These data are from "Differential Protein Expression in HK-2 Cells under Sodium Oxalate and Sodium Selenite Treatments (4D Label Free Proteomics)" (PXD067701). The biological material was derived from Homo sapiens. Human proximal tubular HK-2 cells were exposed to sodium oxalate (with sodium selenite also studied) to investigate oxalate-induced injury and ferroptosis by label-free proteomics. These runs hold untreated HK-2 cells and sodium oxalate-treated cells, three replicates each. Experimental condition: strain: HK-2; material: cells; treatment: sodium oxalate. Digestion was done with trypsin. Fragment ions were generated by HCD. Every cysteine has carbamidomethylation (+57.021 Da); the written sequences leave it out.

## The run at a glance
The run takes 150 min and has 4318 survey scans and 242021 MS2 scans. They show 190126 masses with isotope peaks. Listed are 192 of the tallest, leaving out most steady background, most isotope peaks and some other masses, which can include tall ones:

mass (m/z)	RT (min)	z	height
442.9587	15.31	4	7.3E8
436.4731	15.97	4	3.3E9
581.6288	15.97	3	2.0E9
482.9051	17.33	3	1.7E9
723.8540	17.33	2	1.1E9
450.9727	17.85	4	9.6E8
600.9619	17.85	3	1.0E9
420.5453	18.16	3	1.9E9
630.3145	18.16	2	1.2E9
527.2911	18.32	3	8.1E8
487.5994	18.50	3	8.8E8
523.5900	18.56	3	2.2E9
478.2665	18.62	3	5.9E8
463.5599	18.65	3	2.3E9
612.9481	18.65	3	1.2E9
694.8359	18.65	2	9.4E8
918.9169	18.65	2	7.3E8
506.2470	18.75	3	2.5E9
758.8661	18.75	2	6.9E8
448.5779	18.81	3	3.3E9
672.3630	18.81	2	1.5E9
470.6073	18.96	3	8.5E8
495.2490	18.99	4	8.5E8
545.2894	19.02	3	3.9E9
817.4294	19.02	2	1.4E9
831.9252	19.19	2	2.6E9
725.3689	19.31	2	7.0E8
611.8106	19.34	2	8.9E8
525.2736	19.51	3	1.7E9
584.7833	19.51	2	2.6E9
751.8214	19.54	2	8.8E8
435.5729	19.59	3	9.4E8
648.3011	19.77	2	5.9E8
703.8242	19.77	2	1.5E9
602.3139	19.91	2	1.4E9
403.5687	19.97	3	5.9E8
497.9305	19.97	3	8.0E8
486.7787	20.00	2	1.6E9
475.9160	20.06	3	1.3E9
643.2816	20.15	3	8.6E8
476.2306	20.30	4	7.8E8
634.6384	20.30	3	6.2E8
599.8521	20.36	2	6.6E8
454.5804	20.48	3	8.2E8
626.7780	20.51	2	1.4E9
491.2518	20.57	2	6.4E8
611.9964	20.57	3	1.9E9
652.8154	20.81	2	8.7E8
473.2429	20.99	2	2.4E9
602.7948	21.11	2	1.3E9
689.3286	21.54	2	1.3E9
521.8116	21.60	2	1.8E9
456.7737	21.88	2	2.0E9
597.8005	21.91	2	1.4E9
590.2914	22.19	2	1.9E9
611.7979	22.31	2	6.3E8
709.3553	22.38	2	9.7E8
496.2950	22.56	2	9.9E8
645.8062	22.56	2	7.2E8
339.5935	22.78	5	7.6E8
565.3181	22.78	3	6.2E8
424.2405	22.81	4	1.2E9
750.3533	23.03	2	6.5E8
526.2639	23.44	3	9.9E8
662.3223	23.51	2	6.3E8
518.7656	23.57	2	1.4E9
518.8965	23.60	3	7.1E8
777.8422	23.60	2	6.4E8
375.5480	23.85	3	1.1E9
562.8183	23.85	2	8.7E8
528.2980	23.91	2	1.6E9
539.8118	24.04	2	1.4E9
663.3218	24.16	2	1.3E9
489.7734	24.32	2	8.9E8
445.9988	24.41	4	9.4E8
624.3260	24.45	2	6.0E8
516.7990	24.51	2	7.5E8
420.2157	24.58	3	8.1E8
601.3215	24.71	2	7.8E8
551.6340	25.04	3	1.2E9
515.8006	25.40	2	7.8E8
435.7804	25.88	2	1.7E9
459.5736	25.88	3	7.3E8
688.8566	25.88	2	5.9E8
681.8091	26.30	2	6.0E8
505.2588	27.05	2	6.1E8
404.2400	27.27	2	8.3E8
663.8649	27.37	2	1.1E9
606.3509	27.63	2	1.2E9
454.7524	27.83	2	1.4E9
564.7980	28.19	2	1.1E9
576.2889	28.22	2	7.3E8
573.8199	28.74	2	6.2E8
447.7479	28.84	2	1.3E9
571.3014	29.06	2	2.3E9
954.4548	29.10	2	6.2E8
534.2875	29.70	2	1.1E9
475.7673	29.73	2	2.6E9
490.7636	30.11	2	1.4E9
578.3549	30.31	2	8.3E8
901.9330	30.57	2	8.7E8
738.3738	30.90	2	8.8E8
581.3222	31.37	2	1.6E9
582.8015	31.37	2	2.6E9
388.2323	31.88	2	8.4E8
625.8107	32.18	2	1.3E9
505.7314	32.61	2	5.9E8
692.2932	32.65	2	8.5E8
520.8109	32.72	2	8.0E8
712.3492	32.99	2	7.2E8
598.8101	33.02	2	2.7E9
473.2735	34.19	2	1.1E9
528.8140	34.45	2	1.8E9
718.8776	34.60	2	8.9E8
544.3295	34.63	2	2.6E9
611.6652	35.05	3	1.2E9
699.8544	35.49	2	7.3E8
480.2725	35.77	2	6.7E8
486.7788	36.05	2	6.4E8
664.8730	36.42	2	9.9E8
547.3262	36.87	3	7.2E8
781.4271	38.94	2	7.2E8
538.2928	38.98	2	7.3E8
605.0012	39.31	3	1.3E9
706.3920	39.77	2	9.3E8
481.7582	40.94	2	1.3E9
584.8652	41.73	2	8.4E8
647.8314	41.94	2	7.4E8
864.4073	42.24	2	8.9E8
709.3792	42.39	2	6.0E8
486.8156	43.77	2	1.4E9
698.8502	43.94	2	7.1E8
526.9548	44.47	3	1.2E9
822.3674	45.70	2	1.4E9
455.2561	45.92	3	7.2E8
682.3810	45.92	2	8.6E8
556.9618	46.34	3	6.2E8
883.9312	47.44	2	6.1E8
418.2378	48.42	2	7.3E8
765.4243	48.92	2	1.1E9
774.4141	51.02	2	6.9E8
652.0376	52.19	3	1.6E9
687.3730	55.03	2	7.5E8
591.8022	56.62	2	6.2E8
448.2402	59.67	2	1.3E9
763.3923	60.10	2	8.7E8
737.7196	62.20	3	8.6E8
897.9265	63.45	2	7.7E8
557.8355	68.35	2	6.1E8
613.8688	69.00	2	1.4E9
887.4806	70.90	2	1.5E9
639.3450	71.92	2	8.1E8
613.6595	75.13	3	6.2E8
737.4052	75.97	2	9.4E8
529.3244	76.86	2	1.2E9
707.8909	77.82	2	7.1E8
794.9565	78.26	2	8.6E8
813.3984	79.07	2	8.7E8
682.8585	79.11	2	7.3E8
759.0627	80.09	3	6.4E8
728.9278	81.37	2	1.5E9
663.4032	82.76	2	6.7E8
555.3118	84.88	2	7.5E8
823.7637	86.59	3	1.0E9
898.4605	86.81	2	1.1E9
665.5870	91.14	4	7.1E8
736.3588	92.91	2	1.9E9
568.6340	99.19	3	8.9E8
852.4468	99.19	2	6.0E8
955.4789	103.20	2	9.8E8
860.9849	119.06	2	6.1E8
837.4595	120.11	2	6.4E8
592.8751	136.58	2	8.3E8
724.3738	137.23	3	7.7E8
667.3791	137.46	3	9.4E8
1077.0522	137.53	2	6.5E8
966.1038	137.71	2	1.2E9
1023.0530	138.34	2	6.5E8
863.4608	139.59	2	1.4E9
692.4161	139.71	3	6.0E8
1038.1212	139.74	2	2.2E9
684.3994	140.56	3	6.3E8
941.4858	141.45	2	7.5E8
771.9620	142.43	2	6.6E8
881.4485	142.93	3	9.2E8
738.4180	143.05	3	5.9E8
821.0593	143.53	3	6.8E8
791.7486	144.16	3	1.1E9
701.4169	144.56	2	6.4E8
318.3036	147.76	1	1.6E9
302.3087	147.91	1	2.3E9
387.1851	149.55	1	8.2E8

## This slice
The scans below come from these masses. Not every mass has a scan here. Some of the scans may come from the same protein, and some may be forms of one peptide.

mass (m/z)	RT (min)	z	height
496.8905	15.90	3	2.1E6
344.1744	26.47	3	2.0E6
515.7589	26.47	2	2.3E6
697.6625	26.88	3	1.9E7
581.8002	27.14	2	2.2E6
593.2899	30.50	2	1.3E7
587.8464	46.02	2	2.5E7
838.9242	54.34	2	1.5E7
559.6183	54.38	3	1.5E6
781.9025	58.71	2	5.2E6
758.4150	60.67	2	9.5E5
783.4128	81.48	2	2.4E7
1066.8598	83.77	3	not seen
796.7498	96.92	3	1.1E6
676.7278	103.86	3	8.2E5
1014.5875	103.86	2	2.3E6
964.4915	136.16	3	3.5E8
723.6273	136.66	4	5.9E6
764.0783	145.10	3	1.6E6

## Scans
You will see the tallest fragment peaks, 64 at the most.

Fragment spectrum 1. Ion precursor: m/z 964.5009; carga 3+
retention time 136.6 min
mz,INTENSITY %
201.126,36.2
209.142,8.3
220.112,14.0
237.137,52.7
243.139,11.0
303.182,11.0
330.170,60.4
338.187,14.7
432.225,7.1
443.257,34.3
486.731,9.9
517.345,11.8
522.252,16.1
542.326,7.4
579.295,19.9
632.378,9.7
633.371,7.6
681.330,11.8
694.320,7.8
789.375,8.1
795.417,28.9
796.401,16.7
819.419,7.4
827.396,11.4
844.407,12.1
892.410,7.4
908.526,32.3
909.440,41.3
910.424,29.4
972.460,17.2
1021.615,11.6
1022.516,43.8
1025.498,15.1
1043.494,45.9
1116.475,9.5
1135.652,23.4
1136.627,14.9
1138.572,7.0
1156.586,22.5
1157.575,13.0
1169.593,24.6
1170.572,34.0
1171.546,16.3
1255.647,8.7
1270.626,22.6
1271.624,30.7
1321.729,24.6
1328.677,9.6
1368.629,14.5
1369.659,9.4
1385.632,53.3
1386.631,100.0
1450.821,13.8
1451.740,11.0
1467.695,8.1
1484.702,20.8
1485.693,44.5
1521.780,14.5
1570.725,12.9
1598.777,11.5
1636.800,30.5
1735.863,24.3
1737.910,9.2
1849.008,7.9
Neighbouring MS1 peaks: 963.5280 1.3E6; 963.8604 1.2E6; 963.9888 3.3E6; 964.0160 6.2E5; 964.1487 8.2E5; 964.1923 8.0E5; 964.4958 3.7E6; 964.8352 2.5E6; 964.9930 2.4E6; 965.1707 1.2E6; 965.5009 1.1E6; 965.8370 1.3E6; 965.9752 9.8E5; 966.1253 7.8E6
Labelled peaks: 517.345: y4, 632.378: y5 +D, 795.417: y6 +Y, 908.526: y7 +L, 1021.615: y8 +I, 1135.652: y9 +N, 1321.729: y10 +W, 1521.780: y12 +AE, 1636.800: y13 +D, 1849.008: y15 +IV, 237.137: b2 +VH, 338.187: b3 +T, 681.330: b6 +VED, 844.407: b7 +Y, 972.460: b8 +Q, 486.731: b8 2+, 1043.494: b9 +A, 522.252: b9 2+, 1156.586: b10 +I, 1255.647: b11 +V, 1570.725: b14 +DAE, 1025.498: b9-H2O, 1138.572: b10-H2O, 209.142: a2, 330.170: internal TVE
Putative peptide: VHTVEDYQAIVDAEWNILYDKLEK [99%]

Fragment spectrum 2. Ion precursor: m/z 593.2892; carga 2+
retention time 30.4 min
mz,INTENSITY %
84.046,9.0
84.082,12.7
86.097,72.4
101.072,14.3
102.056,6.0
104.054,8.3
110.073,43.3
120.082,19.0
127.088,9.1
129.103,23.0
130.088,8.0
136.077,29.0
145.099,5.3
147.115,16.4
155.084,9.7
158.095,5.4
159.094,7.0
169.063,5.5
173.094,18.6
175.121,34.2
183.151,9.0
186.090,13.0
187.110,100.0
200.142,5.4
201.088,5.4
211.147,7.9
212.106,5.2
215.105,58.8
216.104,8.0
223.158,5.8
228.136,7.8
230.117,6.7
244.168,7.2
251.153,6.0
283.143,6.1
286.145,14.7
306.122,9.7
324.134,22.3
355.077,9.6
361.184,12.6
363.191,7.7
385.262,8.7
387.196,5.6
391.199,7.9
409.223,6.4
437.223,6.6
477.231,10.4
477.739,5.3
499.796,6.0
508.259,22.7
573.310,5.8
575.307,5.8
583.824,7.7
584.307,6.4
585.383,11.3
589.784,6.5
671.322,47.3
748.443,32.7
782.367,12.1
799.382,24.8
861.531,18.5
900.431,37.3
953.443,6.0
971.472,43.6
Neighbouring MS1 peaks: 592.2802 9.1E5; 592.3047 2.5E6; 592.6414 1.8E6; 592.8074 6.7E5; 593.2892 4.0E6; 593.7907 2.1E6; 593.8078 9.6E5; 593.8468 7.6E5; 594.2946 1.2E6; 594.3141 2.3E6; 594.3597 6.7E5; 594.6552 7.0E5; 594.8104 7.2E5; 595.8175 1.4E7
Labelled peaks: 175.121: y1 +R, 361.184: y3 +AD, 508.259: y4 +F, 671.322: y5 +Y, 799.382: y6 +Q, 900.431: y7 +T, 971.472: y8 +A, 215.105: b2 +DV, 286.145: b3 +A, 387.196: b4 +T, 158.095: y1-NH3, 782.367: y6-NH3, 477.231: y8-H2O 2+, 187.110: a2, 145.099: internal AT-CO, 155.084: internal AT-H2O, 173.094: internal AT, 212.106: internal TQ-H2O, 230.117: internal TQ, 84.046: immonium Q-NH3, 101.072: immonium Q, 120.082: immonium F, 136.077: immonium Y
Putative peptide: DVATQYFADR [99%]

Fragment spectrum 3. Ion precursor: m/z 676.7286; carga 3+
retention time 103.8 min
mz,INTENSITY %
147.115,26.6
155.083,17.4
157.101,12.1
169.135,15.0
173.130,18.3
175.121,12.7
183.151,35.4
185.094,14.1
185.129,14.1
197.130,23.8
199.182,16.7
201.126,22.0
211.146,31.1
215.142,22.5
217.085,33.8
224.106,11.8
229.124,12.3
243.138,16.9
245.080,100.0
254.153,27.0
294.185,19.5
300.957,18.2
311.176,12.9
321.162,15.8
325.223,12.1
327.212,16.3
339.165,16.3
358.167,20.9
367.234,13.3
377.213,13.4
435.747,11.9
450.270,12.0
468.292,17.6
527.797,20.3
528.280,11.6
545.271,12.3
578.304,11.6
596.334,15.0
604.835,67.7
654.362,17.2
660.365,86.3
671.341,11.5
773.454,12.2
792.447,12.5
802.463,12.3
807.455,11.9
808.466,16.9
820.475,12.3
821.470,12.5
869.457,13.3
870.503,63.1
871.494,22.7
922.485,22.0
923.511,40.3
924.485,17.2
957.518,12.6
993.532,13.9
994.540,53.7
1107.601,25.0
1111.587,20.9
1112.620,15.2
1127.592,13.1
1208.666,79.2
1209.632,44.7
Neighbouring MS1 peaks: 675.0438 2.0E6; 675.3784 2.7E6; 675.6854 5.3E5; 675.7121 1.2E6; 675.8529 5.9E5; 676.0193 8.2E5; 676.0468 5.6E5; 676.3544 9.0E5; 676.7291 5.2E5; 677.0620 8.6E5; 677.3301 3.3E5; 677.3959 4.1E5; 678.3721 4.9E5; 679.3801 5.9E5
Labelled peaks: 147.115: y1 +K, 377.213: y3 +TE, 660.365: y6 +PSV, 773.454: y7 +I, 870.503: y8 +P, 435.747: y8 2+, 957.518: y9 +S, 527.797: y10 2+ +P, 1111.587: y11 +G, 1208.666: y12 +P, 604.835: y12 2+, 654.362: y13 2+ +V, 468.292: b5, 224.106: b3-H2O, 450.270: b5-H2O, 254.153: internal GPV
Putative peptide: GSPLLGPVVPGPSPIPSVTEK [90%]

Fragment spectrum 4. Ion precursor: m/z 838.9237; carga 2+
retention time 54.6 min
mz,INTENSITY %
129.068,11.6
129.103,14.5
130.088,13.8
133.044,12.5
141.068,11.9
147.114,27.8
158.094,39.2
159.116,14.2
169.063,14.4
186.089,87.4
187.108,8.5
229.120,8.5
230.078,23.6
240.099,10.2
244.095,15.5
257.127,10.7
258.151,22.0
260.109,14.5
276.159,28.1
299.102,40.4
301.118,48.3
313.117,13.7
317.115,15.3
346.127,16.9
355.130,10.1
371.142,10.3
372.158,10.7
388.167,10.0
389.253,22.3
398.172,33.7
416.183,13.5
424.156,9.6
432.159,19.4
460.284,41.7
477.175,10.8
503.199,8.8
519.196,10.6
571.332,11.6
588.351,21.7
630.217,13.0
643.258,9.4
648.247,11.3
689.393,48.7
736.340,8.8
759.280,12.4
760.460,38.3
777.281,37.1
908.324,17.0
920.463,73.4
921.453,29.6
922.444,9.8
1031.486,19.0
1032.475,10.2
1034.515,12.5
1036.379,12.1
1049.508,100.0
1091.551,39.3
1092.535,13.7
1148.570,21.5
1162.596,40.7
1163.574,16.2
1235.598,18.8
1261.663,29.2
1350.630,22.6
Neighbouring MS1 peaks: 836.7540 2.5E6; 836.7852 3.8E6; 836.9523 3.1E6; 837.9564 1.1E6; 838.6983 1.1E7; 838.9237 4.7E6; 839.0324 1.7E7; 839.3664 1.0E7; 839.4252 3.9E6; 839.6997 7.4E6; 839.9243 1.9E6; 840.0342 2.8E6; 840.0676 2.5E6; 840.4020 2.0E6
Labelled peaks: 147.114: y1 +K, 736.340: y6, 920.463: y8 +AI, 1034.515: y10 +GG, 1091.551: y11 +G, 1162.596: y12 +A, 1261.663: y13 +V, 230.078: b2 +ND, 317.115: b3 +S, 416.183: b4 +V, 129.103: y1-H2O, 130.088: y1-NH3, 299.102: b3-H2O, 398.172: b4-H2O, 186.089: internal AGG
Putative peptide: NDSVVAGGGAIEMELSK [99%]

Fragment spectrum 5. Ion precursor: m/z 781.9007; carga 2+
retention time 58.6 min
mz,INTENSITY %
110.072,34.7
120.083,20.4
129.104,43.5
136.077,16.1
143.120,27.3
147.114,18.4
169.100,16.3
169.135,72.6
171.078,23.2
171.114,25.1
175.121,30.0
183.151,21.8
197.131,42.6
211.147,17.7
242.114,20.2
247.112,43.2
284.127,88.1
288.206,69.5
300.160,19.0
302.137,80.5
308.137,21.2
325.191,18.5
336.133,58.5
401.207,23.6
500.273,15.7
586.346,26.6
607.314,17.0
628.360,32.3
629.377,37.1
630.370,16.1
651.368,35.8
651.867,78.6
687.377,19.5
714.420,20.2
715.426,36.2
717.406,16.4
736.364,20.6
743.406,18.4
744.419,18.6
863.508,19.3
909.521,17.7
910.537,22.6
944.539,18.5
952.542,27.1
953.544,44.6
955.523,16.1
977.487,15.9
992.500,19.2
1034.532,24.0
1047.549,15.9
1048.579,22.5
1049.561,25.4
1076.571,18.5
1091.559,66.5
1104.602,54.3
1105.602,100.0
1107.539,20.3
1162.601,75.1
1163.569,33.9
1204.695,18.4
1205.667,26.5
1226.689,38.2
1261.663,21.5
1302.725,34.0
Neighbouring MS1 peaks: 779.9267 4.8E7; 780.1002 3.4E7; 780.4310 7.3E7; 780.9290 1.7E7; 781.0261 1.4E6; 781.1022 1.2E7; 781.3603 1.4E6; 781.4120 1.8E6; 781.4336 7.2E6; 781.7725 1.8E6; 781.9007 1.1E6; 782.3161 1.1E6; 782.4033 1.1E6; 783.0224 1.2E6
Relative to scan 4, this peptide measures about 114.05 Da lighter. Recurring here: that scan's y1, y10, y11, y12 and y13. Moved by the same mass: scan 4's b4 to 302.137 (b3 here).
Labelled peaks: 147.114: y1 +K, 607.314: y5, 736.364: y6 +E, 1034.532: y10, 1091.559: y11 +G, 1162.601: y12 +A, 1261.663: y13 +V, 302.137: b3 +DSV, 401.207: b4 +V, 129.104: y1-H2O, 284.127: b3-H2O
Putative peptide: DSVVAGGGAIEMELSK [99%]

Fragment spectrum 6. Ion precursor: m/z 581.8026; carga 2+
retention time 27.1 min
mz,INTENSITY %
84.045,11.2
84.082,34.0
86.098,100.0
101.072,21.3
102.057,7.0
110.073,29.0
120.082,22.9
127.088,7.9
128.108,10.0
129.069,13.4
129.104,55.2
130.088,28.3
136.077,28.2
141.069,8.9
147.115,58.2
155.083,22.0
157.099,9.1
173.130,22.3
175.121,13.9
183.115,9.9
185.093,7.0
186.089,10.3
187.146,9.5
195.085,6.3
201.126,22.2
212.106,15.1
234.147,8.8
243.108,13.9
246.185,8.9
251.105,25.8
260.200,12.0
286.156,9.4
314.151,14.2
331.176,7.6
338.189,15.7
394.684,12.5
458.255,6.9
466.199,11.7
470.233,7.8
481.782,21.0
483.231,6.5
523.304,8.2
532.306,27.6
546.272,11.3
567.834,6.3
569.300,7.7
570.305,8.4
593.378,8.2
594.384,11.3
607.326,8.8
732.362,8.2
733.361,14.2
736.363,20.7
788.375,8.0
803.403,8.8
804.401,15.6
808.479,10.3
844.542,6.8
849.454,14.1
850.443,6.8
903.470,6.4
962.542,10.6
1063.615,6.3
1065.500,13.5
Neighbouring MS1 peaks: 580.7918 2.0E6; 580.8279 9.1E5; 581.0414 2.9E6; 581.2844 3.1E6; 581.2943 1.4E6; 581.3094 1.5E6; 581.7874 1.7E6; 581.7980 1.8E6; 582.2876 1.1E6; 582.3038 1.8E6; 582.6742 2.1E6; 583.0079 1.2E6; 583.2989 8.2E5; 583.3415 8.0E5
Relative to scan 5, the neutral mass is about 400.20 Da lighter. Shared peaks include scan 5's y1, y5 and y6.
Labelled peaks: 147.115: y1 +K, 234.147: y2 +S, 607.326: y5 +MEL, 736.363: y6 +E, 849.454: y7 +I, 546.272: y11 2+, 129.069: b2 +AG, 186.089: b3 +G, 243.108: b4 +G, 314.151: b5 +A, 129.104: y1-H2O, 130.088: y1-NH3, 458.255: y4-H2O, 903.470: y8-NH3, 101.072: a2, 286.156: a5, 84.045: immonium E-H2O, 84.082: immonium K-NH3, 86.098: immonium L/I, 102.057: immonium E
Putative peptide: AGGGAIEMELSK [99%]

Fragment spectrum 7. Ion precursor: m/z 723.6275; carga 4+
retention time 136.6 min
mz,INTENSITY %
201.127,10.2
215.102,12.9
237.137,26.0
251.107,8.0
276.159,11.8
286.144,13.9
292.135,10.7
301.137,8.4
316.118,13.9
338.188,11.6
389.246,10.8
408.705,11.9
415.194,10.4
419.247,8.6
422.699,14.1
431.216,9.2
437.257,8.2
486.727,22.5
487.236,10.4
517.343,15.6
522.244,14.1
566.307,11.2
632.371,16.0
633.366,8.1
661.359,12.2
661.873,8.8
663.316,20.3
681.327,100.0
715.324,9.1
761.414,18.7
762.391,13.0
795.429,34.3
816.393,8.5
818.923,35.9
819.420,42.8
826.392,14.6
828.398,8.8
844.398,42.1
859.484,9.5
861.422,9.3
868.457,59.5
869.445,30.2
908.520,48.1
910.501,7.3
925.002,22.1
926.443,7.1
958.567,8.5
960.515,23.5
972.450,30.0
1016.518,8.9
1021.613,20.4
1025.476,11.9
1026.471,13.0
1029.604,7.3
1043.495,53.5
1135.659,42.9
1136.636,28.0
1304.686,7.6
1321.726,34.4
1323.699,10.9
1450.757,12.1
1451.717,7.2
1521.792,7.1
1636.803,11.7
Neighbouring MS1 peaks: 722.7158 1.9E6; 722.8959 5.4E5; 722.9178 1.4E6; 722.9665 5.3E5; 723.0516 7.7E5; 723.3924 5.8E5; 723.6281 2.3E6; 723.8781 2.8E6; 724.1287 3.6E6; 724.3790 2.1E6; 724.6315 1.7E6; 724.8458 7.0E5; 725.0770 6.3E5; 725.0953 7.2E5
Same neutral mass as scan 1, at another charge and at about the same time. The peaks in common include scan 1's y5, y6, y7, y8, y9, y10, y12 and y13.
Labelled peaks: 276.159: y2 +EK, 389.246: y3 +L, 517.343: y4 +K, 632.371: y5 +D, 795.429: y6 +Y, 908.520: y7 +L, 1021.613: y8 +I, 1135.659: y9 +N, 1321.726: y10 +W, 661.359: y10 2+, 1450.757: y11 +E, 1521.792: y12 +A, 761.414: y12 2+, 1636.803: y13 +D, 818.923: y13 2+, 868.457: y14 2+ +V, 925.002: y15 2+ +I, 960.515: y16 2+ +A, 237.137: b2 +VH, 338.188: b3 +T, 437.257: b4 +V, 566.307: b5 +E, 681.327: b6 +D, 844.398: b7 +Y, 422.699: b7 2+, 972.450: b8 +Q, 486.727: b8 2+, 1043.495: b9 +A, 522.244: b9 2+, 1304.686: y10-NH3, 419.247: b4-H2O, 663.316: b6-H2O, 826.392: b7-H2O, 1025.476: b9-H2O, 1026.471: b9-NH3, 816.393: a7, 201.127: internal TV, 286.144: internal VDA, 316.118: internal DAE, 819.420: y13 2+ 13C
Putative peptide: VHTVEDYQAIVDAEWNILYDKLEK [99%]

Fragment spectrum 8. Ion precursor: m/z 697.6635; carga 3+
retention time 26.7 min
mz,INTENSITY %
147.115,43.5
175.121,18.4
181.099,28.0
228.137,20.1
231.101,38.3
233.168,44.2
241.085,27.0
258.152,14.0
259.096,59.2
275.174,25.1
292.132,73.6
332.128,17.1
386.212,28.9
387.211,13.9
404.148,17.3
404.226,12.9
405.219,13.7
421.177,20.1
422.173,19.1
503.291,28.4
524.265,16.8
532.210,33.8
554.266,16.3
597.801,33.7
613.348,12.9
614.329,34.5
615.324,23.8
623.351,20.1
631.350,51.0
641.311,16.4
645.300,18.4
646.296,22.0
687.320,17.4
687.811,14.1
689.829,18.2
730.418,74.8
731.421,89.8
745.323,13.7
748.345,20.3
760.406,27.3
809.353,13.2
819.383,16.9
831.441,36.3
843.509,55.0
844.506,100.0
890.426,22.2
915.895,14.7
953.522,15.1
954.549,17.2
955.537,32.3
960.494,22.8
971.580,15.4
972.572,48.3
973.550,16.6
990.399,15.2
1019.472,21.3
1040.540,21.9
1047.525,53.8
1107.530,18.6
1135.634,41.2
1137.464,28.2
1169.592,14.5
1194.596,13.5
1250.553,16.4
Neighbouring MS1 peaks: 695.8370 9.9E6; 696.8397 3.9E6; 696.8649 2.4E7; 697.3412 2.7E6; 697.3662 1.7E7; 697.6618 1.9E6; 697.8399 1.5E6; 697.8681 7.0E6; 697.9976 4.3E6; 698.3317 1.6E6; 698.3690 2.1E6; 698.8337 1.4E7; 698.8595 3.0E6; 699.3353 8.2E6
Labelled peaks: 175.121: y1 +R, 554.266: y4 +TYD, 748.345: y6 +GH, 819.383: y7 +A, 890.426: y8 +A, 1019.472: y9 +E, 687.320: y13 2+, 809.353: y15 2+ +ED, 915.895: y18 2+ +GGV, 233.168: a2
Putative peptide: IFGGVEDGPEAEAAGHTYDR [90%]
Likely also present: EEYQLVQVEQK (2+), giving 147.115: y1, 259.096: b2, 275.174: y2, 503.291: y4, 631.350: y5, 730.418: y6, 843.509: y7

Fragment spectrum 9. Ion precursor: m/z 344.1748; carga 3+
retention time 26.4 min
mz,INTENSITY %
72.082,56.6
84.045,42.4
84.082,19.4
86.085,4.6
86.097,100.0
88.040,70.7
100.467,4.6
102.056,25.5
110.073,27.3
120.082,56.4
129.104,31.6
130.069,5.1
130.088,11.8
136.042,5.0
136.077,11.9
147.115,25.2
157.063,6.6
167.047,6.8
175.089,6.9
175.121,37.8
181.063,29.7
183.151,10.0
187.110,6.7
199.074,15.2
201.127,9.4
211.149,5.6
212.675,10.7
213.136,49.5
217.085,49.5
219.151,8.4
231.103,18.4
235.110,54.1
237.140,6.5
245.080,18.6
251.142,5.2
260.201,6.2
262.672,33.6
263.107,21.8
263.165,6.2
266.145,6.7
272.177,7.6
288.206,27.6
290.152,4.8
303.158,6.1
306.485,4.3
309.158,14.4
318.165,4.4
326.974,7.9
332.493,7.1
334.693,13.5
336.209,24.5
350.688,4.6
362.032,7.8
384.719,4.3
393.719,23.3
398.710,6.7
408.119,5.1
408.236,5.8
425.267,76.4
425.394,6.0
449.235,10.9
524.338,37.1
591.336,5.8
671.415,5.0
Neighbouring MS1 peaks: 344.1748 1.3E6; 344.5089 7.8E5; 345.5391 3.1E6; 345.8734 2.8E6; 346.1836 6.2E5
Labelled peaks: 175.121: y1 +R, 288.206: y2 +L, 425.267: y3 +H, 213.136: y3 2+, 524.338: y4 +V, 262.672: y4 2+, 671.415: y5 +F, 336.209: y5 2+, 393.719: y6 2+ +D, 245.080: b2 +DE, 408.236: y3-NH3, 384.719: y6-H2O 2+, 449.235: y7-H2O 2+, 88.040: a1, 217.085: a2, 235.110: internal DF-CO, 237.140: internal VH, 263.107: internal DF, 72.082: immonium V, 84.045: immonium E-H2O, 86.097: immonium L/I, 102.056: immonium E, 110.073: immonium H, 120.082: immonium F
Putative peptide: DEDFVHLR [99%]

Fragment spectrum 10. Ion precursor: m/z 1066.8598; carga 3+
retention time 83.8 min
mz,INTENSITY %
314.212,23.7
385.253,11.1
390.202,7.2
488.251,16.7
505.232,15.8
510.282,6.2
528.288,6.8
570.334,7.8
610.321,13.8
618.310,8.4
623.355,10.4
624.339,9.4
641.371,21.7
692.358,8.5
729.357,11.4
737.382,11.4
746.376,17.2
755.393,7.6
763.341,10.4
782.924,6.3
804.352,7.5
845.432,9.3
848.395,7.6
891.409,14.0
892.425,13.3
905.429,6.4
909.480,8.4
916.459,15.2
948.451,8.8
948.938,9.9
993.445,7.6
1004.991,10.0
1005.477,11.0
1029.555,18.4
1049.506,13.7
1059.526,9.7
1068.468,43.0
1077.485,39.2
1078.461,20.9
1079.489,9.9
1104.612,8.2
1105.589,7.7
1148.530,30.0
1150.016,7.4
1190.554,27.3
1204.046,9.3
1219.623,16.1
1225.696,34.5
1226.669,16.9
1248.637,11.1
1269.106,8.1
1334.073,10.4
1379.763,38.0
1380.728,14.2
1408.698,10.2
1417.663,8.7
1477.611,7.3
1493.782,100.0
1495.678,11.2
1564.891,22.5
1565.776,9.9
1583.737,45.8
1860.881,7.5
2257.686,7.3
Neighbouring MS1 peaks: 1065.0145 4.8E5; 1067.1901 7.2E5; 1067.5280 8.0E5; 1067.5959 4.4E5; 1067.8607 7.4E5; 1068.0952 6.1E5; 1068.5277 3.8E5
Labelled peaks: 488.251: y4, 763.341: y7 +GSM, 891.409: y8 +Q, 1190.554: y11 +IGE, 1417.663: y13 +NI, 1148.530: y21 2+, 314.212: b3 +SLL, 948.451: b17 2+, 1004.991: b18 2+ +I, 1204.046: y22-NH3 2+
Putative peptide: SLLAFDQQPAMHHSFANIIGEQGSMPSER [90%]

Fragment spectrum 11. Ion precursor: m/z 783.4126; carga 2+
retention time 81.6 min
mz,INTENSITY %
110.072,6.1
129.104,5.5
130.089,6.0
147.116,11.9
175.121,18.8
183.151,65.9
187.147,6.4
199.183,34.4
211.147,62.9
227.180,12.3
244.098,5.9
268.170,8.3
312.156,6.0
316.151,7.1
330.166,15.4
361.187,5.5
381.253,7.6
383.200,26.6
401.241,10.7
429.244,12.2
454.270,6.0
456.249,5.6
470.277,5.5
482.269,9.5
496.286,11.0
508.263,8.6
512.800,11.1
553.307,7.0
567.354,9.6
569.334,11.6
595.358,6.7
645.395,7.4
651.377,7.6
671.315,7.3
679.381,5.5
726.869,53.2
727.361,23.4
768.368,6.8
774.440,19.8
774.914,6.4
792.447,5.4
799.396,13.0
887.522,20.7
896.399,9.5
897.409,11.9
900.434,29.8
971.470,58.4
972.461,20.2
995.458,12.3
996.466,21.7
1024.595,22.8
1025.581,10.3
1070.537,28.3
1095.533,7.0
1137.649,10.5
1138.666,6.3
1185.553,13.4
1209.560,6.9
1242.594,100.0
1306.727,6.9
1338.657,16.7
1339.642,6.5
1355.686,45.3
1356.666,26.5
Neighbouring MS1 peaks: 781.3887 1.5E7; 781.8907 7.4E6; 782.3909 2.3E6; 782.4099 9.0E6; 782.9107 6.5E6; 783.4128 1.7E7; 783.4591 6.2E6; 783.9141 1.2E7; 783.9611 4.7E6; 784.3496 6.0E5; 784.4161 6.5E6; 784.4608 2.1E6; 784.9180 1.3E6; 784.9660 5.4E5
Compared with scan 2, the neutral mass is about 380.25 Da heavier. Shared peaks include scan 2's y1, y3, y4, y5, y6, y7 and y8. Moved by the same mass: that scan's b2 to 595.358 (b6 here).
Labelled peaks: 175.121: y1 +R, 361.187: y3 +AD, 508.263: y4 +F, 671.315: y5 +Y, 799.396: y6 +Q, 900.434: y7 +T, 971.470: y8 +A, 1070.537: y9 +V, 1185.553: y10 +D, 1242.594: y11 +G, 1355.686: y12 +I, 726.869: y13 2+ +P, 211.147: b2 +LP, 381.253: b4 +IG, 496.286: b5 +D, 595.358: b6 +V, 1338.657: y12-NH3, 183.151: a2, 567.354: a6, 268.170: internal PIG, 383.200: internal PIGD, 482.269: internal PIGDV, 553.307: internal PIGDVA
Putative peptide: LPIGDVATQYFADR [99%]

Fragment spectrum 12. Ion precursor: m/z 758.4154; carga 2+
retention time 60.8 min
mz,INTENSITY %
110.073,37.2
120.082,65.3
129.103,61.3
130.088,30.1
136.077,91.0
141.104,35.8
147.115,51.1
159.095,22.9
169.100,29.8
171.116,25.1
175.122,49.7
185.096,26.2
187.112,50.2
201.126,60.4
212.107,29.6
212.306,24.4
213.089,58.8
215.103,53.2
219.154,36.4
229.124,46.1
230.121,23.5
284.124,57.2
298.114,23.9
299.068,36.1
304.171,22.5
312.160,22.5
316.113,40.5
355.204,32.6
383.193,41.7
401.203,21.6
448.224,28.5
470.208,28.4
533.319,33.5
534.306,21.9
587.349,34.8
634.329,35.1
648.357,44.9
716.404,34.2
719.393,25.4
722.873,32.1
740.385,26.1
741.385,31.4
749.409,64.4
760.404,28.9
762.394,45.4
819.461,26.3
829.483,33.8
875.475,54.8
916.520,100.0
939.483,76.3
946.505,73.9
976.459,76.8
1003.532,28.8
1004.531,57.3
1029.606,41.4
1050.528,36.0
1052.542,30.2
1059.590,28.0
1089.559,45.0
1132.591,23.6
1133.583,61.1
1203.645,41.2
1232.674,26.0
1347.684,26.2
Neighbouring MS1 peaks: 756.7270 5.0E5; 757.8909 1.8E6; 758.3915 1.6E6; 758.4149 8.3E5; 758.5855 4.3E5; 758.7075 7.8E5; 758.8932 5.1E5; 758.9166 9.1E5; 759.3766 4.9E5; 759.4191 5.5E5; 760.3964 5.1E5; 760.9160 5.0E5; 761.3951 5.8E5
Labelled peaks: 175.122: y1 +R, 587.349: y5, 716.404: y6 +E, 829.483: y7 +L, 916.520: y8 +S, 1029.606: y9 +L, 212.107: b2-H2O, 213.089: b2-NH3, 749.409: precursor-H2O 2+
Putative peptide: QTEQLSLELEVAR [99%]

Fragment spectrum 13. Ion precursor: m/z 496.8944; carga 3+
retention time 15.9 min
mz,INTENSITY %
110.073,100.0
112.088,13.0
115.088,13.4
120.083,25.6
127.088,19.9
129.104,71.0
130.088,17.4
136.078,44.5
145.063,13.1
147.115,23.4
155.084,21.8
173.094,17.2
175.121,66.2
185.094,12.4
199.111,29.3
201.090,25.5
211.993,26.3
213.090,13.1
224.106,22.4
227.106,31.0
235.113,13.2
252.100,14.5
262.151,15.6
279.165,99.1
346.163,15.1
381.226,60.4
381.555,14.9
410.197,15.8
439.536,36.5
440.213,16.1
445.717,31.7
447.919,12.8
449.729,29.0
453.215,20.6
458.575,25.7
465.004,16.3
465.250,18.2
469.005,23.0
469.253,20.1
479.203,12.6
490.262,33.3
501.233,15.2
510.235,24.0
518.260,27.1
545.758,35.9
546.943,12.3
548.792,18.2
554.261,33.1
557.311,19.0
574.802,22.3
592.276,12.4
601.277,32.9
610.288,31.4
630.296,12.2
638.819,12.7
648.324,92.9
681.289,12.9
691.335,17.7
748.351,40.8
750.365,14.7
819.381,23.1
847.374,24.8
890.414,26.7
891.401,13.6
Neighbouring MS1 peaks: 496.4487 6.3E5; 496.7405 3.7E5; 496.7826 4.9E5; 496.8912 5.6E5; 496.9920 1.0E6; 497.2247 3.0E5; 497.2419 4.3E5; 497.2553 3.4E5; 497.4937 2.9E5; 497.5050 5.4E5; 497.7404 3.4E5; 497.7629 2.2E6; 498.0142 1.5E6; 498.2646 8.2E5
Relative to scan 8, this peptide measures about 602.31 Da lighter. Shared peaks include scan 8's y1, y4, y6, y7 and y8.
Labelled peaks: 175.121: y1 +R, 453.215: y3 +YD, 227.106: y3 2+, 554.261: y4 +T, 691.335: y5 +H, 346.163: y5 2+, 748.351: y6 +G, 819.381: y7 +A, 410.197: y7 2+, 890.414: y8 +A, 445.717: y8 2+, 510.235: y9 2+ +E, 545.758: y10 2+ +A, 610.288: y11 2+ +E, 439.536: y12 3+ +P, 501.233: y9-H2O 2+, 601.277: y11-H2O 2+, 252.100: b3-H2O, 145.063: a2, 110.073: immonium H, 112.088: immonium R-NH3, 136.078: immonium Y
Putative peptide: DGPEAEAAGHTYDR [90%]

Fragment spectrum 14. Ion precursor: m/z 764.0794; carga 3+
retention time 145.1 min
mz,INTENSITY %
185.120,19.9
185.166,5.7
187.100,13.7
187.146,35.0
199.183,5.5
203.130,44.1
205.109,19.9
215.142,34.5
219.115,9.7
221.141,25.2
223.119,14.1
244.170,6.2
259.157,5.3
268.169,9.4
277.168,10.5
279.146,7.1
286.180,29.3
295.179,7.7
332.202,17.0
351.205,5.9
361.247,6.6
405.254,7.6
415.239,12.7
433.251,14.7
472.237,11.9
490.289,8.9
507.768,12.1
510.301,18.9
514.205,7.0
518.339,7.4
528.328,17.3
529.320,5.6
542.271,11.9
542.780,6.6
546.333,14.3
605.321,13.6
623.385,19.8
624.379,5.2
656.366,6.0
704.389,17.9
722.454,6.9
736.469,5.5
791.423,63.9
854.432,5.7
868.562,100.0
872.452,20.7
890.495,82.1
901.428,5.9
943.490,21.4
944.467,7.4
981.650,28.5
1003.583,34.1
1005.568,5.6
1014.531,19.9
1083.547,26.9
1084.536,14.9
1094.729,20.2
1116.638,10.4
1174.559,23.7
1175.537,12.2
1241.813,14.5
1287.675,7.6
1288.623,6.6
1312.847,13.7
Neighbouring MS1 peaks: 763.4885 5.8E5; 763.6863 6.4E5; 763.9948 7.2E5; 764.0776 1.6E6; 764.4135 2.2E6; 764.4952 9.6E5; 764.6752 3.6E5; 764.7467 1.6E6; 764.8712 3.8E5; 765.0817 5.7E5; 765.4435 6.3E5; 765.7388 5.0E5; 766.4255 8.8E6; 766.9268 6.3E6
Labelled peaks: 361.247: y3 +TIK, 490.289: y4 +E, 605.321: y5 +D, 704.389: y6 +V, 791.423: y7 +S, 890.495: y8 +V, 1003.583: y9 +I, 1116.638: y10 +L, 656.366: b7, 872.452: b9 +SE, 943.490: b10 +A, 1014.531: b11 +A, 1174.559: b12 +C, 854.432: b9-H2O, 268.169: internal ALT-H2O, 286.180: internal ALT
Putative peptide: IN[+0.9840]ALTAASEAACLIVSVDETIK [95%]

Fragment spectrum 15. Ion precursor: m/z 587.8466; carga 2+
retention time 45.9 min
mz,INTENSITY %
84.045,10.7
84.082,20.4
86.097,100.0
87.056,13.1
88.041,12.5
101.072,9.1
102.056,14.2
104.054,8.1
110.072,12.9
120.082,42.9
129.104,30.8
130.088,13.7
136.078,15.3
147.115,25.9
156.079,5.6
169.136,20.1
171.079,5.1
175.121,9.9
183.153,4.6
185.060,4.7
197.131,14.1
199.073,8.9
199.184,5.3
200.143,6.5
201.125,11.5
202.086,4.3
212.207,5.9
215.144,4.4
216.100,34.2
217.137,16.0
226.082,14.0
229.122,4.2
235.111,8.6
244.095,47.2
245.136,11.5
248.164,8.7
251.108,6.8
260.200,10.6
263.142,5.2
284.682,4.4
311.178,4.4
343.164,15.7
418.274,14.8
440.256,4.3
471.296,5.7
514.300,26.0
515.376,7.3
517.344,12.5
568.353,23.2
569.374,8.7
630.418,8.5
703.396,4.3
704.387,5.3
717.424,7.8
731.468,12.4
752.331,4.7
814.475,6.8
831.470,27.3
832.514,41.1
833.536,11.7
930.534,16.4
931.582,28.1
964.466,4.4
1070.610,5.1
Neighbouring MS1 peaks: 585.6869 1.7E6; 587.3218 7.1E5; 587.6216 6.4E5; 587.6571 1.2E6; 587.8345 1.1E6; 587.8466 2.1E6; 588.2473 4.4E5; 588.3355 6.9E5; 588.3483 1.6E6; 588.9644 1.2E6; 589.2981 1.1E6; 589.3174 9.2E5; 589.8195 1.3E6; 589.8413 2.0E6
Labelled peaks: 147.115: y1 +K, 260.200: y2 +L, 517.344: y4 +EK, 630.418: y5 +L, 731.468: y6 +T, 931.582: y8 +SL, 244.095: b2 +EN, 129.104: y1-H2O, 130.088: y1-NH3, 226.082: b2-H2O, 102.056: a1, 216.100: a2, 84.045: immonium E-H2O, 84.082: immonium K-NH3, 86.097: immonium L/I, 87.056: immonium N
Putative peptide: ENSLTLEKLK [99%]

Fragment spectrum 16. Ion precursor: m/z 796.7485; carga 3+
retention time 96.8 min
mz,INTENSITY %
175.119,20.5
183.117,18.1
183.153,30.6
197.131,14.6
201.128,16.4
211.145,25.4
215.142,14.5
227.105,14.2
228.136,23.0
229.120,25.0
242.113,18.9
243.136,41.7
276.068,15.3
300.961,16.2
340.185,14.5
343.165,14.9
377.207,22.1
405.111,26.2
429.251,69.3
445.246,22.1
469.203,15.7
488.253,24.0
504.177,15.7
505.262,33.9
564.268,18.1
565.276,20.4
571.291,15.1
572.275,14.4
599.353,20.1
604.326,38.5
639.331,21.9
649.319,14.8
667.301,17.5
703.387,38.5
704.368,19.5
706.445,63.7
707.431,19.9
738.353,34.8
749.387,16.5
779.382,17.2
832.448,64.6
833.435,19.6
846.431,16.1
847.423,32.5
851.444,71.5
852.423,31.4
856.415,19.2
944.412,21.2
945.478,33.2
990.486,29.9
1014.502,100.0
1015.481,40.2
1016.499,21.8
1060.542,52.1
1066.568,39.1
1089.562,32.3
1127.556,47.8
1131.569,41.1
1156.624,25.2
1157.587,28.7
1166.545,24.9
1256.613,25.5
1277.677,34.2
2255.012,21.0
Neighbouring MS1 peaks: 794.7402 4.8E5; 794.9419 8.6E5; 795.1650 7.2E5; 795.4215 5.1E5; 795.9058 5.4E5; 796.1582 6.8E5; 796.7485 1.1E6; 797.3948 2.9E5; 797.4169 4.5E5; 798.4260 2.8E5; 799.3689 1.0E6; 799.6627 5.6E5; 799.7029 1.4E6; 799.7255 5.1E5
Labelled peaks: 377.207: y3 +TEK, 505.262: y4 +Q, 604.326: y5 +V, 703.387: y6 +V, 832.448: y7 +E, 1060.542: y9 +DL, 1131.569: y10 +A, 667.301: b6, 738.353: b7 +A, 1014.502: b9 +LY, 1127.556: b10 +L, 1256.613: b11 +E
Putative peptide: ASIEHEALYLEADLEVVQTEK as its M+1 isotope [99%]

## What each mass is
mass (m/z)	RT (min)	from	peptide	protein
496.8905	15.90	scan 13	DGPEAEAAGHTYDR	RRAD
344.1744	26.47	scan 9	DEDFVHLR	CSTB
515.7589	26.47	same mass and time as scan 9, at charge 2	DEDFVHLR	CSTB
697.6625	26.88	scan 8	IFGGVEDGPEAEAAGHTYDR	RRAD
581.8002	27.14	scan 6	AGGGAIEMELSK	CCT7
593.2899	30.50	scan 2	DVATQYFADR	CCT7
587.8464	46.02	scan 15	ENSLTLEKLK	CENPF
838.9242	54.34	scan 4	NDSVVAGGGAIEMELSK	CCT7
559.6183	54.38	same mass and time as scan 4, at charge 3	NDSVVAGGGAIEMELSK	CCT7
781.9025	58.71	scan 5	DSVVAGGGAIEMELSK	CCT7
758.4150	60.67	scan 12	QTEQLSLELEVAR	CENPF
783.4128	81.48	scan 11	LPIGDVATQYFADR	CCT7
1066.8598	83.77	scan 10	SLLAFDQQPAMHHSFANIIGEQGSMPSER	CENPF
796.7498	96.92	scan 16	ASIEHEALYLEADLEVVQTEK as its M+1 isotope	CENPF
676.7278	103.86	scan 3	GSPLLGPVVPGPSPIPSVTEK	CENPF
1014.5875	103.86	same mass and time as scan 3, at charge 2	GSPLLGPVVPGPSPIPSVTEK	CENPF
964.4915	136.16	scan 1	VHTVEDYQAIVDAEWNILYDKLEK	CCT7
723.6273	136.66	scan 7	VHTVEDYQAIVDAEWNILYDKLEK	CCT7
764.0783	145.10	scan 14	IN[+0.9840]ALTAASEAACLIVSVDETIK	CCT7

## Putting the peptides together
- Scans 1, 2, 4, 5, 6, 7, 11 and 14: 7 peptides of T-complex protein 1 subunit eta (CCT7, Q99832). These scans cover residues 257-280, 293-306, 402-418 and 500-521 of its 543 residues.
- Scans 3, 10, 12, 15 and 16: 5 peptides of Centromere protein F (CENPF, P49454). These scans cover residues 548-557, 783-811, 1630-1642, 1912-1932 and 2899-2919 of its 3114 residues.
- Scans 8 and 13: 2 peptides of GTP-binding protein RAD (RRAD, P55042). These scans cover residues 110-129 of its 308 residues.